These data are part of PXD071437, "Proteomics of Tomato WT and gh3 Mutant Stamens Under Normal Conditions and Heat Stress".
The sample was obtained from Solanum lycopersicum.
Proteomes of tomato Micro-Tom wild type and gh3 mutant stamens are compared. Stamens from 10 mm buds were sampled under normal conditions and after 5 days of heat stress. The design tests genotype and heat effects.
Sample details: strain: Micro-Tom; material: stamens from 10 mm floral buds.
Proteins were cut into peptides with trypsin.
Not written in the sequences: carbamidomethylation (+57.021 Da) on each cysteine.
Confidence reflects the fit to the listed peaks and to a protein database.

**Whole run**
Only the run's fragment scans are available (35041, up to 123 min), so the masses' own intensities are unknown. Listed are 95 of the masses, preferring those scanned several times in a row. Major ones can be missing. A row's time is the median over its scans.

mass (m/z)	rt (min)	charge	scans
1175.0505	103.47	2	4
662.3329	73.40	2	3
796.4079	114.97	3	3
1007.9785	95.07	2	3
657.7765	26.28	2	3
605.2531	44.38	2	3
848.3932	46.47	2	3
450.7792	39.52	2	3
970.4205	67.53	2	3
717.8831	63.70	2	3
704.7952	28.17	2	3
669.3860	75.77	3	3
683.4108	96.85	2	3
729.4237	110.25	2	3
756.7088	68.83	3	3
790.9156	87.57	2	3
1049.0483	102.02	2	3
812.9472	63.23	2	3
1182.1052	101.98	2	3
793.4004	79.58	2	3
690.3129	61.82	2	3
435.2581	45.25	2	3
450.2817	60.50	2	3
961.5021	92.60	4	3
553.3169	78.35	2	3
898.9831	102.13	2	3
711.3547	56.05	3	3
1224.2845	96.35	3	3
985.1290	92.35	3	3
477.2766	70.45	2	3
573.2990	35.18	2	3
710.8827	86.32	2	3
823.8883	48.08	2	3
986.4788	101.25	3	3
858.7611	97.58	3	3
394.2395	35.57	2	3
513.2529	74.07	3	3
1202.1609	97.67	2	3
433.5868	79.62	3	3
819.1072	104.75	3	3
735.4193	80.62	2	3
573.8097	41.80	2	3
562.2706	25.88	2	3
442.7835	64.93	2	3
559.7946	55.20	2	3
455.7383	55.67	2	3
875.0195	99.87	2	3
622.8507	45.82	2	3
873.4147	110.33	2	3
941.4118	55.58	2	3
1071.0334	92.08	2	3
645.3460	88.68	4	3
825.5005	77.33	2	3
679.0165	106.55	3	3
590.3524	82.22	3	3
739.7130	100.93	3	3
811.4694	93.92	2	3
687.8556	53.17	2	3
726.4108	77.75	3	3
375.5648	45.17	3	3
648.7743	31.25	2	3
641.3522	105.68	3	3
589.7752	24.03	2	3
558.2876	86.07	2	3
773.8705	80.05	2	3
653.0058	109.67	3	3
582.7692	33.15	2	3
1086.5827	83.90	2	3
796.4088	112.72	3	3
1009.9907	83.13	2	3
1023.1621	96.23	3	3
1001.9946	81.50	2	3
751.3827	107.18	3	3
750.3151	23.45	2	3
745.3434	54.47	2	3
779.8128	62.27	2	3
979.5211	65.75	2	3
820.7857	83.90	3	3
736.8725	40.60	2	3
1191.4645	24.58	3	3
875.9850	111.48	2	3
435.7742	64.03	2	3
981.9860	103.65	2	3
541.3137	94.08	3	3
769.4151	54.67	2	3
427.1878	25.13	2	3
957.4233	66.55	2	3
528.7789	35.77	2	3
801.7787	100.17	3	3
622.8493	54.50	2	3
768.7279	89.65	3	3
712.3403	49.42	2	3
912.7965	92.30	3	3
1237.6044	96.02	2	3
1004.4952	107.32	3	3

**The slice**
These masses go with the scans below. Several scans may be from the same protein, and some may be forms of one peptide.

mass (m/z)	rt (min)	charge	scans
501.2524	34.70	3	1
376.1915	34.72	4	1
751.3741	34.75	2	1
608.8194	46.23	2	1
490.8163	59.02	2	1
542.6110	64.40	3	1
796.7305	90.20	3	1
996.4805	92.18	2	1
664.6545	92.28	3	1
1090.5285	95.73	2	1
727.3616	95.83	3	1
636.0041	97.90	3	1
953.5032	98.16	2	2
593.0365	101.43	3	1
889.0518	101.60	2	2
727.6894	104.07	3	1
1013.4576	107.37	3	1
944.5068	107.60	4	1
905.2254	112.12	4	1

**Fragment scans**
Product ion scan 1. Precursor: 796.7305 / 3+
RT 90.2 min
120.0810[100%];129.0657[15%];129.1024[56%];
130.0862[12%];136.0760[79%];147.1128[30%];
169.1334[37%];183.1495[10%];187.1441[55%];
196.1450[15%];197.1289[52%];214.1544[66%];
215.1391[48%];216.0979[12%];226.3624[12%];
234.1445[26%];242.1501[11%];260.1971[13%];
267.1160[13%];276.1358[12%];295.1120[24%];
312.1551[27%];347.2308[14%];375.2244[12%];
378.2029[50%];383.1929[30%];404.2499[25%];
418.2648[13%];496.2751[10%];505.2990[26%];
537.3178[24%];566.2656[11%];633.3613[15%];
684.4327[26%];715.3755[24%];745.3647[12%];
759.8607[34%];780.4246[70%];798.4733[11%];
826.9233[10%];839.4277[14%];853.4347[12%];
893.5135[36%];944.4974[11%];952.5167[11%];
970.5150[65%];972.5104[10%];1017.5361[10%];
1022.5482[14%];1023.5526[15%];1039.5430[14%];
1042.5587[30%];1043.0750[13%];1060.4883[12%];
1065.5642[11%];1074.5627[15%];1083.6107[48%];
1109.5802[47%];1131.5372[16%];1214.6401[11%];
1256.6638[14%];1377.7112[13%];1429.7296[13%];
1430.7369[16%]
Matches: {"VKADDQSTSQAFSELFQSALSK at M+1": 0.99}
Source protein: Beta-adaptin appendage C-terminal subdomain domain-containing protein (A0A3Q7IL18)
Peak annotations:
ion	m/z
y1	147.1128
y2	234.1445
y3	347.2308
y4	418.2648
y5	505.2990
y6	633.3613
y7	780.4246
y8	893.5135
y9	1022.5482
y10	1109.5802
y11	1256.6638
b10	1060.4883
b11	1131.5372
b11^2+	566.2656
y1-H2O	129.1024
y1-NH3	130.0862
immonium F	120.0810
y9 isotope	1023.5526

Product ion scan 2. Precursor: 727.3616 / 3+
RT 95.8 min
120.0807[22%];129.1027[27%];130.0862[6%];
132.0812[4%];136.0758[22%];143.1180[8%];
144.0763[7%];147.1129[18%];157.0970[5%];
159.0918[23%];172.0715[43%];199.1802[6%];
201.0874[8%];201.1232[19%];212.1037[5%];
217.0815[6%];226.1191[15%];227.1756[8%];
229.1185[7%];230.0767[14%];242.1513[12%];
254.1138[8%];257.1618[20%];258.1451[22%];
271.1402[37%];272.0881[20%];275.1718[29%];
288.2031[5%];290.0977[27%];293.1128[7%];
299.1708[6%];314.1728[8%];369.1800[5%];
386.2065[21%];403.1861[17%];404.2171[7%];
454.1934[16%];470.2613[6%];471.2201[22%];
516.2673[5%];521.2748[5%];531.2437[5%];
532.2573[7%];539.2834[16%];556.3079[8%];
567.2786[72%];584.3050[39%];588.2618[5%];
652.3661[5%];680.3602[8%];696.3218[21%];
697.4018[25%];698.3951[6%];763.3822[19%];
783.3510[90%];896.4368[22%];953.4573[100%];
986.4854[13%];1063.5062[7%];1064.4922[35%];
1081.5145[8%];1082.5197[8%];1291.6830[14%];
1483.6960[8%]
Matches: {"NGVEALISSDLQGLSEYEQK": 0.99}
Source protein: malate dehydrogenase (A0A3Q7GH43)
Peak annotations:
ion	m/z
y1	147.1129
y2	275.1718
y3	404.2171
y4	567.2786
y5	696.3218
y6	783.3510
y7	896.4368
y8	953.4573
y9	1081.5145
y13	1483.6960
b2	172.0715
b3	271.1402
b5	471.2201
b6	584.3050
b10	986.4854
y1-H2O	129.1027
y1-NH3	130.0862
y2-H2O	257.1618
y2-NH3	258.1451
y3-H2O	386.2065
y9-H2O	1063.5062
y9-NH3	1064.4922
y9-H2O^2+	532.2573
b3-NH3	254.1138
b5-NH3	454.1934
b7-NH3	680.3602
a2	144.0763
a6	556.3079
int(GV)	157.0970
int(LI-CO)	199.1802
int(EA)	201.0874
int(IS)	201.1232
int(SE)	217.0815
int(LI)	227.1756
int(VE)	229.1185
int(LQ)	242.1513
int(SSD-H2O)	272.0881
int(SSD)	290.0977
int(EY)	293.1128
int(LQG)	299.1708
int(EAL)	314.1728
int(ISSD)	403.1861
immonium Y	136.0758
y9 isotope	1082.5197

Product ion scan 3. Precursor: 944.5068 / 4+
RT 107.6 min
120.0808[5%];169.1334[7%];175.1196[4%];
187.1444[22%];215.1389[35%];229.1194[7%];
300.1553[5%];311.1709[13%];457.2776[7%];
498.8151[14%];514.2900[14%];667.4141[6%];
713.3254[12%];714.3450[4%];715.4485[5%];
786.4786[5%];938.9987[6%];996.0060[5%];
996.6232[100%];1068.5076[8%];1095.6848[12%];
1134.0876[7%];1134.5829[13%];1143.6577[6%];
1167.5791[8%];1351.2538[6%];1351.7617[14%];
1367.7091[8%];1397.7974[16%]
Matches: {"TLVEAVADNCPDAFIHIISNPVNSTVPIAAEVLKR at M+1": 0.85}
Source protein: malate dehydrogenase (A0A3Q7GH43)
Peak annotations:
ion	m/z
y1	175.1196
y6	715.4485
y7	786.4786
y9	996.6232
y9^2+	498.8151
y10	1095.6848
y13	1397.7974
y25^2+	1351.2538
b2	215.1389
b5	514.2900
a2	187.1444
int(VE)	229.1194
int(VEA)	300.1553
int(NPV)	311.1709
immonium F	120.0808
y25^2+ isotope	1351.7617

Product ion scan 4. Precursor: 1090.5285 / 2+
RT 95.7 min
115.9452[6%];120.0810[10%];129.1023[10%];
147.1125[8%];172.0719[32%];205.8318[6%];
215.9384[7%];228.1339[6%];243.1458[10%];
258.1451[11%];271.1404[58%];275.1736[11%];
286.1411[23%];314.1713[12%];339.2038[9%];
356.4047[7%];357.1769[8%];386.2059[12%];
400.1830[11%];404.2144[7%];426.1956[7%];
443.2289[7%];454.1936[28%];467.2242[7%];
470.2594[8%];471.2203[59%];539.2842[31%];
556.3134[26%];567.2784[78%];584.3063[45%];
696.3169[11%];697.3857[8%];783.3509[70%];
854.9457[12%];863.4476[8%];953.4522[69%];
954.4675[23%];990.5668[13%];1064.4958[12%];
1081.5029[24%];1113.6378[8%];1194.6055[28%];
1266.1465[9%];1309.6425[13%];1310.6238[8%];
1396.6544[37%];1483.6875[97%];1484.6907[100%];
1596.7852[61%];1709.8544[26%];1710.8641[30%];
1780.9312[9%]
The same neutral mass as scan 2, in a different charge state and at about the same time. The peaks in common include scan 2's y2, y3, y4, y5, y6, y8, y9 and y13.
Matches: {"NGVEALISSDLQGLSEYEQK": 0.90}
Source protein: malate dehydrogenase (A0A3Q7GH43)
Peak annotations:
ion	m/z
y1	147.1125
y2	275.1736
y3	404.2144
y4	567.2784
y5	696.3169
y6	783.3509
y8	953.4522
y9	1081.5029
y10	1194.6055
y11	1309.6425
y12	1396.6544
y13	1483.6875
y14	1596.7852
y15	1709.8544
y16	1780.9312
b2	172.0719
b3	271.1404
b4	400.1830
b5	471.2203
b6	584.3063
b7	697.3857
y1-H2O	129.1023
y2-NH3	258.1451
y3-H2O	386.2059
y9-NH3	1064.4958
b5-NH3	454.1936
a3	243.1458
a5	443.2289
a6	556.3134
int(GVE)	286.1411
int(EAL)	314.1713
int(DLQ)	357.1769
y13 isotope	1484.6907
y15 isotope	1710.8641

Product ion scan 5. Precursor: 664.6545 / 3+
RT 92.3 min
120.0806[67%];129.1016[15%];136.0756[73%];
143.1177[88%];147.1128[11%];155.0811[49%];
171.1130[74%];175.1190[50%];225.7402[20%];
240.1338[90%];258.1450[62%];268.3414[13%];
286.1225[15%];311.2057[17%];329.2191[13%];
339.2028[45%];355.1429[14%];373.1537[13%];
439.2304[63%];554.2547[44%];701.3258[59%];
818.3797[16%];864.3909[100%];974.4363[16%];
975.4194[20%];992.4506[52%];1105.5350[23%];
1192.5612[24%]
Matches: {"GISVPGMSASLQYFDTYR": 0.99}
Source protein: 6-phosphogluconate dehydrogenase, decarboxylating (LOC101263001, A0A3Q7JBP6)
Peak annotations:
ion	m/z
y1	175.1190
y3	439.2304
y4	554.2547
y5	701.3258
y6	864.3909
y7	992.4506
y8	1105.5350
y9	1192.5612
y14^2+	818.3797
b2	171.1130
b3	258.1450
y7-H2O	974.4363
y7-NH3	975.4194
b3-H2O	240.1338
b4-H2O	339.2028
a2	143.1177
int(PG)	155.0811
int(PGM)	286.1225
int(PGMS)	373.1537
immonium F	120.0806
immonium Y	136.0756

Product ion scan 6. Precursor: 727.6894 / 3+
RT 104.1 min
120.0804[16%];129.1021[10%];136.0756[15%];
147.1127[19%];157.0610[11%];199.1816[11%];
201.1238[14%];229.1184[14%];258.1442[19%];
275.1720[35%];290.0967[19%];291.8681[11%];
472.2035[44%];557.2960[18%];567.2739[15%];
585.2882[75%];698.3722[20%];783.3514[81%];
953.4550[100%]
Relative to scan 2, the neutral mass is about 0.98 Da heavier. The peaks in common include scan 2's y1, y2, y4, y6 and y8. Shifted by that mass: that scan's b5 to 472.2035, b6 to 585.2882.
Matches: {"N(deam)GVEALISSDLQGLSEYEQK": 0.85}
Source protein: malate dehydrogenase (A0A3Q7GH43)
Peak annotations:
ion	m/z
y1	147.1127
y2	275.1720
y4	567.2739
y6	783.3514
y8	953.4550
b5	472.2035
b6	585.2882
b7	698.3722
y1-H2O	129.1021
y2-NH3	258.1442
a6	557.2960
int(IS)	201.1238
int(VE)	229.1184
int(SSD)	290.0967
immonium Y	136.0756

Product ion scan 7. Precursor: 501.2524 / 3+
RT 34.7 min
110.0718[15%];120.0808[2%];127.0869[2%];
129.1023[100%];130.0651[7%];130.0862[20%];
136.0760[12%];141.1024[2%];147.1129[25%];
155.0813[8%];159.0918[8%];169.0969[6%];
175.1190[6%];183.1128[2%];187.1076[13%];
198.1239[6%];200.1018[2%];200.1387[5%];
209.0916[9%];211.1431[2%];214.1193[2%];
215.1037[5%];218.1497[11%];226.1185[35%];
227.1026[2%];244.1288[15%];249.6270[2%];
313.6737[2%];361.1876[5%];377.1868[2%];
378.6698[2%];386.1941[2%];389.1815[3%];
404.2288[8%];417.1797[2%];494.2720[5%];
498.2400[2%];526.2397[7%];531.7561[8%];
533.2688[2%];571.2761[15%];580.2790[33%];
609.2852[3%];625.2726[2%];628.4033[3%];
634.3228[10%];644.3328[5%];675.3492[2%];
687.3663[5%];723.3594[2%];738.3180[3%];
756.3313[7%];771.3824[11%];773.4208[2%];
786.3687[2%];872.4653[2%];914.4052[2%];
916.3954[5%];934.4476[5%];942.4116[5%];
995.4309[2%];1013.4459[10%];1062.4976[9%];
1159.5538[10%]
Matches: {"VDKPGAYHTEWAK": 0.99}
Source protein: 6-phosphogluconate dehydrogenase, decarboxylating (LOC101263001, A0A3Q7JBP6)
Peak annotations:
ion	m/z
y1	147.1129
y2	218.1497
y3	404.2288
y4	533.2688
y5	634.3228
y6	771.3824
y6^2+	386.1941
y7	934.4476
y9	1062.4976
y9^2+	531.7561
y10	1159.5538
y10^2+	580.2790
y11^2+	644.3328
b2	215.1037
y1-H2O	129.1023
y1-NH3	130.0862
y2-H2O	200.1387
y6-H2O^2+	377.1868
y10-H2O^2+	571.2761
a2	187.1076
int(PG-CO)	127.0869
int(PG)	155.0813
int(PGA)	226.1185
int(DK)	244.1288
int(PGAY)	389.1815
int(TEW)	417.1797
int(PGAYH)	526.2397
immonium H	110.0718
immonium Y	136.0760
immonium W	159.0918

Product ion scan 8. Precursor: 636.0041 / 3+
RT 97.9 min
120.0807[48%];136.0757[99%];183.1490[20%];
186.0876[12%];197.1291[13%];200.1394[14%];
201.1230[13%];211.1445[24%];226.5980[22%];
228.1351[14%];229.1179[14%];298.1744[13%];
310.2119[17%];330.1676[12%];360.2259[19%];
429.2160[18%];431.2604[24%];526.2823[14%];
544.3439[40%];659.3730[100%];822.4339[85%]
Matches: {"MSPLVSELNLYDIANVK": 0.90}
Source protein: malate dehydrogenase (A0A3Q7GH43)
Peak annotations:
ion	m/z
y3	360.2259
y4	431.2604
y5	544.3439
y6	659.3730
y7	822.4339
b4	429.2160
int(PL-CO)	183.1490
int(AN)	186.0876
int(LN-CO)	200.1394
int(DI-CO)	201.1230
int(PL)	211.1445
int(LN)	228.1351
int(DI)	229.1179
int(SPL)	298.1744
int(PLV)	310.2119
int(SEL)	330.1676
int(PLVSE)	526.2823
immonium Y	136.0757

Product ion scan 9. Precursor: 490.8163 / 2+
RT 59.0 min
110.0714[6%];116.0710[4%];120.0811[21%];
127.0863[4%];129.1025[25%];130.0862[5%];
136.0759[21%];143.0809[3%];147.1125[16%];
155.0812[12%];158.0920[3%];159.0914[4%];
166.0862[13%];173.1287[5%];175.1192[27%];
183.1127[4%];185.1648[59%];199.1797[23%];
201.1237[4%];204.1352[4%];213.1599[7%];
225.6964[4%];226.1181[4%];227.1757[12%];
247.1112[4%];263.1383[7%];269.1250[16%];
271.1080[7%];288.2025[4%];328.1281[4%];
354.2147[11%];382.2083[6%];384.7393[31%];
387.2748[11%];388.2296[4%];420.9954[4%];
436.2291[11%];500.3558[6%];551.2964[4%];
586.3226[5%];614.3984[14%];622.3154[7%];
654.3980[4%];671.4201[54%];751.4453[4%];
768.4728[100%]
Matches: {"VIPGNIIVR": 0.99}
Source protein: Beta-adaptin appendage C-terminal subdomain domain-containing protein (A0A3Q7IL18)
Peak annotations:
ion	m/z
y1	175.1192
y3	387.2748
y4	500.3558
y5	614.3984
y6	671.4201
y7	768.4728
y7^2+	384.7393
b2	213.1599
y1-NH3	158.0920
y6-NH3	654.3980
y7-NH3	751.4453
a2	185.1648
int(PG-CO)	127.0863
int(PG)	155.0812
int(II-CO)	199.1797
int(II)	227.1757
int(PGN)	269.1250
int(IPGN)	382.2083

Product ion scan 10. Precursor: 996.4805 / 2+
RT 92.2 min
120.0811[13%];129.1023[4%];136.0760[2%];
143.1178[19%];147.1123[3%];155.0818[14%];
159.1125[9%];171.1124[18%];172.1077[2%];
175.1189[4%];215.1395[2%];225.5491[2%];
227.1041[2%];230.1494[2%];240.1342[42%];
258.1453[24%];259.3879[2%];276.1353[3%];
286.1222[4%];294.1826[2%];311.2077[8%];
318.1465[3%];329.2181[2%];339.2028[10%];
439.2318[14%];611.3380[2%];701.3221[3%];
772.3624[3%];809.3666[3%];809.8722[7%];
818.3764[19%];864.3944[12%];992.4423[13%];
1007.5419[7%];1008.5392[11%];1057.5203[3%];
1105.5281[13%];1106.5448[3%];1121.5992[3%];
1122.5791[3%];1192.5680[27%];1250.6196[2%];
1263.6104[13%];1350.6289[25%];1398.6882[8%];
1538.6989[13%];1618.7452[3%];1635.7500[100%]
Same neutral mass as scan 5, at another charge and at about the same time. Shared peaks include that scan's y1, y3, y5, y6, y7, y8, y9 and y14^2+.
Matches: {"GISVPGMSASLQYFDTYR": 0.99}
Source protein: 6-phosphogluconate dehydrogenase, decarboxylating (LOC101263001, A0A3Q7JBP6)
Peak annotations:
ion	m/z
y1	175.1189
y3	439.2318
y5	701.3221
y6	864.3944
y7	992.4423
y8	1105.5281
y9	1192.5680
y10	1263.6104
y11	1350.6289
y13	1538.6989
y14	1635.7500
y14^2+	818.3764
b2	171.1124
b3	258.1453
y14-NH3	1618.7452
y14-H2O^2+	809.3666
y14-NH3^2+	809.8722
b3-H2O	240.1342
b4-H2O	339.2028
a2	143.1178
a3	230.1494
int(PG)	155.0818
int(PGM)	286.1222
immonium F	120.0811
immonium Y	136.0760

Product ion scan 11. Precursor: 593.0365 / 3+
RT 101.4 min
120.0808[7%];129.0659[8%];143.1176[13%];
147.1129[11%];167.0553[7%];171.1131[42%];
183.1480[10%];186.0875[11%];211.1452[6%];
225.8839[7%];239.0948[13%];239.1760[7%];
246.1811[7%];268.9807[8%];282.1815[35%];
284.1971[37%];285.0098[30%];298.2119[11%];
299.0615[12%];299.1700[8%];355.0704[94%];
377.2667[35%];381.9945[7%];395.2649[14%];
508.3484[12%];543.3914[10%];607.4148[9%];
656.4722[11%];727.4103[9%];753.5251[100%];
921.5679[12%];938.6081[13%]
Matches: {"VAILGASGGIGQPLALLVK": 0.90}
Source protein: malate dehydrogenase (A0A3Q7GH43)
Peak annotations:
ion	m/z
y1	147.1129
y2	246.1811
y5	543.3914
y6	656.4722
y7	753.5251
y7^2+	377.2667
y9	938.6081
b2	171.1131
b3	284.1971
y9-NH3	921.5679
a2	143.1176
int(GA)	129.0659
int(PL-CO)	183.1480
int(GQ)	186.0875
int(PL)	211.1452
int(PLA)	282.1815
int(AIL)	298.2119
int(IGQ)	299.1700
int(PLAL)	395.2649
int(PLALL)	508.3484
int(PLALLV)	607.4148

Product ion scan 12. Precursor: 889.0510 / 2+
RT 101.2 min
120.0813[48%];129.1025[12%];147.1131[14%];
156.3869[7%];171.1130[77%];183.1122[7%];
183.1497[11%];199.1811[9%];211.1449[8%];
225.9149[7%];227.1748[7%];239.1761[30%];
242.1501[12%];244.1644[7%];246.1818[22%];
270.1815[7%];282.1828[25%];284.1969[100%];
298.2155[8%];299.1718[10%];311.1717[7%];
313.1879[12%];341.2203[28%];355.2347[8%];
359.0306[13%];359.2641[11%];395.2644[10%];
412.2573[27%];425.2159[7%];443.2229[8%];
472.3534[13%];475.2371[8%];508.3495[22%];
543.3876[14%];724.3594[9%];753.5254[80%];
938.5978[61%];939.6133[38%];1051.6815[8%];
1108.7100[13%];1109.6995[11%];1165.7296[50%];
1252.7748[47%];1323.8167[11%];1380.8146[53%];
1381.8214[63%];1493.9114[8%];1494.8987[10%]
The same neutral mass as scan 11, at another charge and at about the same time. Shared peaks include that scan's b2, b3, y1, y2, y5, y7 and y9.
Matches: {"VAILGASGGIGQPLALLVK": 0.99}
Source protein: malate dehydrogenase (A0A3Q7GH43)
Peak annotations:
ion	m/z
y1	147.1131
y2	246.1818
y3	359.2641
y4	472.3534
y5	543.3876
y7	753.5254
y9	938.5978
y10	1051.6815
y11	1108.7100
y12	1165.7296
y13	1252.7748
y14	1323.8167
y15	1380.8146
y16	1493.9114
b2	171.1130
b3	284.1969
y1-H2O	129.1025
int(PL-CO)	183.1497
int(IL-CO)	199.1811
int(PL)	211.1449
int(IL)	227.1748
int(LGA)	242.1501
int(PLA)	282.1828
int(AIL)	298.2155
int(IGQ)	299.1718
int(AILG)	355.2347
int(PLAL)	395.2644
int(PLALL)	508.3495
y15 isotope	1381.8214

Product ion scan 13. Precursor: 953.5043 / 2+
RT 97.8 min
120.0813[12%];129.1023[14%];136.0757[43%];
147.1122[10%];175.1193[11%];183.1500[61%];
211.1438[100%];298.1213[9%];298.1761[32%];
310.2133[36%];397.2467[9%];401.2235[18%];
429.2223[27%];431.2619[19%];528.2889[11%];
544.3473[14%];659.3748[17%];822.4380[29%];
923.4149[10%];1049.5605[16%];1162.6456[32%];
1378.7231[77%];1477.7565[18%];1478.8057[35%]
Same neutral mass as scan 8, in a different charge state and at about the same time. The peaks in common include that scan's b4, y4, y5, y6 and y7.
Matches: {"MSPLVSELNLYDIANVK": 0.99}
Source protein: malate dehydrogenase (A0A3Q7GH43)
Peak annotations:
ion	m/z
y1	147.1122
y4	431.2619
y5	544.3473
y6	659.3748
y7	822.4380
y9	1049.5605
y10	1162.6456
y12	1378.7231
b4	429.2223
b5	528.2889
y1-H2O	129.1023
b3-H2O	298.1213
a4	401.2235
int(PL-CO)	183.1500
int(PL)	211.1438
int(SPL)	298.1761
int(PLV)	310.2133
int(SPLV)	397.2467
immonium Y	136.0757

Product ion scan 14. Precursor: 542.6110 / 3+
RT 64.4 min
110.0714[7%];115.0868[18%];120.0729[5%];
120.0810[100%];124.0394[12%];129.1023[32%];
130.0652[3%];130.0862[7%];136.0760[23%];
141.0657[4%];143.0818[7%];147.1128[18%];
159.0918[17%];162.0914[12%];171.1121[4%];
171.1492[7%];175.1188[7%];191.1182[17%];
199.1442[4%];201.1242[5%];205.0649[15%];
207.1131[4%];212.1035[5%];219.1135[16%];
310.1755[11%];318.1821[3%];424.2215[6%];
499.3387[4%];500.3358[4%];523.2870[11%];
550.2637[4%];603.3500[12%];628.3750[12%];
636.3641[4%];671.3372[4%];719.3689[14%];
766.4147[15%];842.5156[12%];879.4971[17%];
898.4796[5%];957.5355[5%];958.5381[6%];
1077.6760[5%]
Matches: {"AANDEVKDFIVNYK": 0.99}
Source protein: Protein LHCP TRANSLOCATION DEFECT (LOC104649487, A0A3Q7IA01)
Peak annotations:
ion	m/z
y1	147.1128
y2	310.1755
y3	424.2215
y4	523.2870
y5	636.3641
y7	898.4796
b2	143.0818
y1-H2O	129.1023
y1-NH3	130.0862
y6-NH3	766.4147
a2	115.0868
immonium F	120.0810
immonium Y	136.0760

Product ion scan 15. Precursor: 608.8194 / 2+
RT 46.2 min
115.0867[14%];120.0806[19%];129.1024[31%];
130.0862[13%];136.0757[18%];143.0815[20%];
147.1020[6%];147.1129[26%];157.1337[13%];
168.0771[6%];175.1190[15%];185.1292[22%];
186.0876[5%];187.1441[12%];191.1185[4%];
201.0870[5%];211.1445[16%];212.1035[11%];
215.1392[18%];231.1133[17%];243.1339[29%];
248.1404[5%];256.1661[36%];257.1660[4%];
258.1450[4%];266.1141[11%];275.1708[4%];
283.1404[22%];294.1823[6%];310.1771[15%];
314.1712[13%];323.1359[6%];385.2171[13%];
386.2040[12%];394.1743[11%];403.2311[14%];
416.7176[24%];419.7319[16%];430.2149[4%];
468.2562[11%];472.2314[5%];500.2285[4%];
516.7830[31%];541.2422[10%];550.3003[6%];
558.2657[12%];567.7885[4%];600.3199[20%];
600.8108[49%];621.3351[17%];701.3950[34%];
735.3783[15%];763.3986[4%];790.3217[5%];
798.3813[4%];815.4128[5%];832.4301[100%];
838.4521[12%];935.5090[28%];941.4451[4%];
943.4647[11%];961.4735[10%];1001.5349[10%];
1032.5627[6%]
Matches: {"AALEPNAFQQK": 0.99}
Source protein: Beta-adaptin appendage C-terminal subdomain domain-containing protein (A0A3Q7IL18)
Peak annotations:
ion	m/z
y1	147.1129
y2	275.1708
y3	403.2311
y4	550.3003
y5	621.3351
y6	735.3783
y7	832.4301
y7^2+	416.7176
y8	961.4735
b2	143.0815
b3	256.1661
y1-H2O	129.1024
y1-NH3	130.0862
y2-NH3	258.1450
y3-H2O	385.2171
y3-NH3	386.2040
y8-H2O	943.4647
y8-H2O^2+	472.2314
a2	115.0867
int(PNA)	283.1404
int(ALE)	314.1712
int(PNAFQ)	558.2657
immonium F	120.0806

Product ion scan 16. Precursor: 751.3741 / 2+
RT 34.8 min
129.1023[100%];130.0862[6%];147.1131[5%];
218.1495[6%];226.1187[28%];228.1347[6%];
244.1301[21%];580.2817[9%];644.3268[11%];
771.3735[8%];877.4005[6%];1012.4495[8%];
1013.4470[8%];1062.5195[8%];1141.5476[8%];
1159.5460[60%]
Same neutral mass as scan 7, at another charge and at about the same time. Shared peaks include that scan's y1, y2, y6, y9, y10, y10^2+ and y11^2+.
Matches: {"VDKPGAYHTEWAK": 0.99}
Source protein: 6-phosphogluconate dehydrogenase, decarboxylating (LOC101263001, A0A3Q7JBP6)
Peak annotations:
ion	m/z
y1	147.1131
y2	218.1495
y6	771.3735
y9	1062.5195
y10	1159.5460
y10^2+	580.2817
y11^2+	644.3268
y1-H2O	129.1023
y1-NH3	130.0862
y10-H2O	1141.5476
int(PGA)	226.1187
int(DK)	244.1301

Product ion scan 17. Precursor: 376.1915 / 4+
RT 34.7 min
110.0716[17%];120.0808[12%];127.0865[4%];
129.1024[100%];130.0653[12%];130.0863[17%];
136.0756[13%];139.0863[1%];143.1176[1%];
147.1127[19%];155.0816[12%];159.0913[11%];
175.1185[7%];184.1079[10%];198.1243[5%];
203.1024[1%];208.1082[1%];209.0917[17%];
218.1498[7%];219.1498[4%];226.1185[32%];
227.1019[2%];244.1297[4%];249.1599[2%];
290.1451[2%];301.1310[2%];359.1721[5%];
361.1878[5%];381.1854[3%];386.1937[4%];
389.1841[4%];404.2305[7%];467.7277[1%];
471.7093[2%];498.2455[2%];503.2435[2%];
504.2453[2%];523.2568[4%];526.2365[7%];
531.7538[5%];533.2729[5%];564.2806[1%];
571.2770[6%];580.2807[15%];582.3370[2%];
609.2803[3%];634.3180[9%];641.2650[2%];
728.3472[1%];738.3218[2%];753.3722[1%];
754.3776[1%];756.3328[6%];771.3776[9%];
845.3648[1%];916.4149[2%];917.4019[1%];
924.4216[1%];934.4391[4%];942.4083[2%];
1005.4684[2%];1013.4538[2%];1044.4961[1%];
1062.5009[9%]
Same neutral mass as scan 7, at another charge and at about the same time. Shared peaks include scan 7's y4, y5, y6, y6^2+, y7, y9, y9^2+ and y10^2+.
Matches: {"VDKPGAYHTEWAK": 0.99}
Source protein: 6-phosphogluconate dehydrogenase, decarboxylating (LOC101263001, A0A3Q7JBP6)
Peak annotations:
ion	m/z
y1	147.1127
y2	218.1498
y3	404.2305
y4	533.2729
y5	634.3180
y6	771.3776
y6^2+	386.1937
y7	934.4391
y7^2+	467.7277
y8	1005.4684
y8^2+	503.2435
y9	1062.5009
y9^2+	531.7538
y10^2+	580.2807
b8^3+	290.1451
y1-H2O	129.1024
y1-NH3	130.0863
y6-H2O	753.3722
y9-H2O	1044.4961
y10-H2O^2+	571.2770
int(PGA)	226.1185
int(PGAY)	389.1841
immonium H	110.0716
immonium Y	136.0756
immonium W	159.0913

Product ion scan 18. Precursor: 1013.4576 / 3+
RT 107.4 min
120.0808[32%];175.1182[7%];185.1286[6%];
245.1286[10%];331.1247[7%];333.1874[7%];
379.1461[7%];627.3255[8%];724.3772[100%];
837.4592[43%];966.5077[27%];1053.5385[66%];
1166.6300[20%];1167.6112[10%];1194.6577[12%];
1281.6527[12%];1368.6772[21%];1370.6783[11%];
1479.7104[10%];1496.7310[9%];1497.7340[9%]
Matches: {"ALDGDSDVYECAFVQSDISELPFFASR": 0.90}
Source protein: malate dehydrogenase (A0A3Q7GH43)
Peak annotations:
ion	m/z
y1	175.1182
y3	333.1874
y5	627.3255
y6	724.3772
y7	837.4592
y8	966.5077
y9	1053.5385
y10	1166.6300
y11	1281.6527
y12	1368.6772
y13	1496.7310
b2	185.1286
y2-NH3	245.1286
y13-NH3	1479.7104
int(QSD)	331.1247
int(CAF)	379.1461
immonium F	120.0808
y13 isotope	1497.7340

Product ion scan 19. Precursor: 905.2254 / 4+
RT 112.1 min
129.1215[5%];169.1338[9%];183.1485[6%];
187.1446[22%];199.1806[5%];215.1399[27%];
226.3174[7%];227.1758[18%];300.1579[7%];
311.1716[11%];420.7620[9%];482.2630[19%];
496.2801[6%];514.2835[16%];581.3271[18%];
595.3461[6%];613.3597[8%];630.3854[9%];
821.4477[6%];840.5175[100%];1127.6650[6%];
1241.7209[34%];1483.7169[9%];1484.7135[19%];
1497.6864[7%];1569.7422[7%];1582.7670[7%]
Matches: {"TLVEAVADNCPDAFIHIISNPVNSTVPIAAEVLK": 0.60}
Source protein: malate dehydrogenase (A0A3Q7GH43), if the peptide is right
Peak annotations:
ion	m/z
y6	630.3854
y8	840.5175
y8^2+	420.7620
y11	1127.6650
y12	1241.7209
b2	215.1399
b5	514.2835
b6	613.3597
b5-H2O	496.2801
b6-H2O	595.3461
a2	187.1446
int(II-CO)	199.1806
int(II)	227.1758
int(VEA)	300.1579
int(NPV)	311.1716
int(PIAAE)	482.2630
int(PIAAEV)	581.3271

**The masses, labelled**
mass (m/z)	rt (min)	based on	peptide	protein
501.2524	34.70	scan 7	VDKPGAYHTEWAK	6-phosphogluconate dehydrogenase, decarboxylating (A0A3Q7JBP6)
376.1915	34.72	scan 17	VDKPGAYHTEWAK	6-phosphogluconate dehydrogenase, decarboxylating (A0A3Q7JBP6)
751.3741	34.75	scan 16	VDKPGAYHTEWAK	6-phosphogluconate dehydrogenase, decarboxylating (A0A3Q7JBP6)
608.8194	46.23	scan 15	AALEPNAFQQK	Beta-adaptin appendage C-terminal subdomain domain-containing protein (A0A3Q7IL18)
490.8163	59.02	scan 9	VIPGNIIVR	Beta-adaptin appendage C-terminal subdomain domain-containing protein (A0A3Q7IL18)
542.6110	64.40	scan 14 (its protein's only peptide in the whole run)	AANDEVKDFIVNYK	Protein LHCP TRANSLOCATION DEFECT (A0A3Q7IA01) (rests on one peptide)
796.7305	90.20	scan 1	VKADDQSTSQAFSELFQSALSK at M+1	Beta-adaptin appendage C-terminal subdomain domain-containing protein (A0A3Q7IL18)
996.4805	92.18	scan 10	GISVPGMSASLQYFDTYR	6-phosphogluconate dehydrogenase, decarboxylating (A0A3Q7JBP6)
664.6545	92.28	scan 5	GISVPGMSASLQYFDTYR	6-phosphogluconate dehydrogenase, decarboxylating (A0A3Q7JBP6)
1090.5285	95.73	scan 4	NGVEALISSDLQGLSEYEQK	malate dehydrogenase (A0A3Q7GH43)
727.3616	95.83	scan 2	NGVEALISSDLQGLSEYEQK	malate dehydrogenase (A0A3Q7GH43)
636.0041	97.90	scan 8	MSPLVSELNLYDIANVK	malate dehydrogenase (A0A3Q7GH43)
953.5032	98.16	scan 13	MSPLVSELNLYDIANVK	malate dehydrogenase (A0A3Q7GH43)
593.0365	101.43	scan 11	VAILGASGGIGQPLALLVK	malate dehydrogenase (A0A3Q7GH43)
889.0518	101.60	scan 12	VAILGASGGIGQPLALLVK	malate dehydrogenase (A0A3Q7GH43)
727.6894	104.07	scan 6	N(deam)GVEALISSDLQGLSEYEQK	malate dehydrogenase (A0A3Q7GH43)
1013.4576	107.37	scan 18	ALDGDSDVYECAFVQSDISELPFFASR	malate dehydrogenase (A0A3Q7GH43)
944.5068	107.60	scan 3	TLVEAVADNCPDAFIHIISNPVNSTVPIAAEVLKR at M+1	malate dehydrogenase (A0A3Q7GH43)
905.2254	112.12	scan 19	TLVEAVADNCPDAFIHIISNPVNSTVPIAAEVLK (uncertain)	malate dehydrogenase (A0A3Q7GH43), if the peptide is right

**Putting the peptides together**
- Scans 1, 9 and 15: 3 peptides of Beta-adaptin appendage C-terminal subdomain domain-containing protein (A0A3Q7IL18). These scans cover residues 573-583, 664-685 and 829-837 of its 904 residues.
- Scans 2, 3, 4, 6, 8, 11, 12, 13 and 18: 5 peptides of malate dehydrogenase (A0A3Q7GH43). These scans cover residues 212-247, 308-342, 450-476 and 482-501 of its 528 residues. Scan 19 may belong here too.
- Scans 5, 7, 10, 16 and 17: 2 peptides of 6-phosphogluconate dehydrogenase, decarboxylating (LOC101263001, A0A3Q7JBP6). These scans cover residues 436-453 and 477-489 of its 496 residues.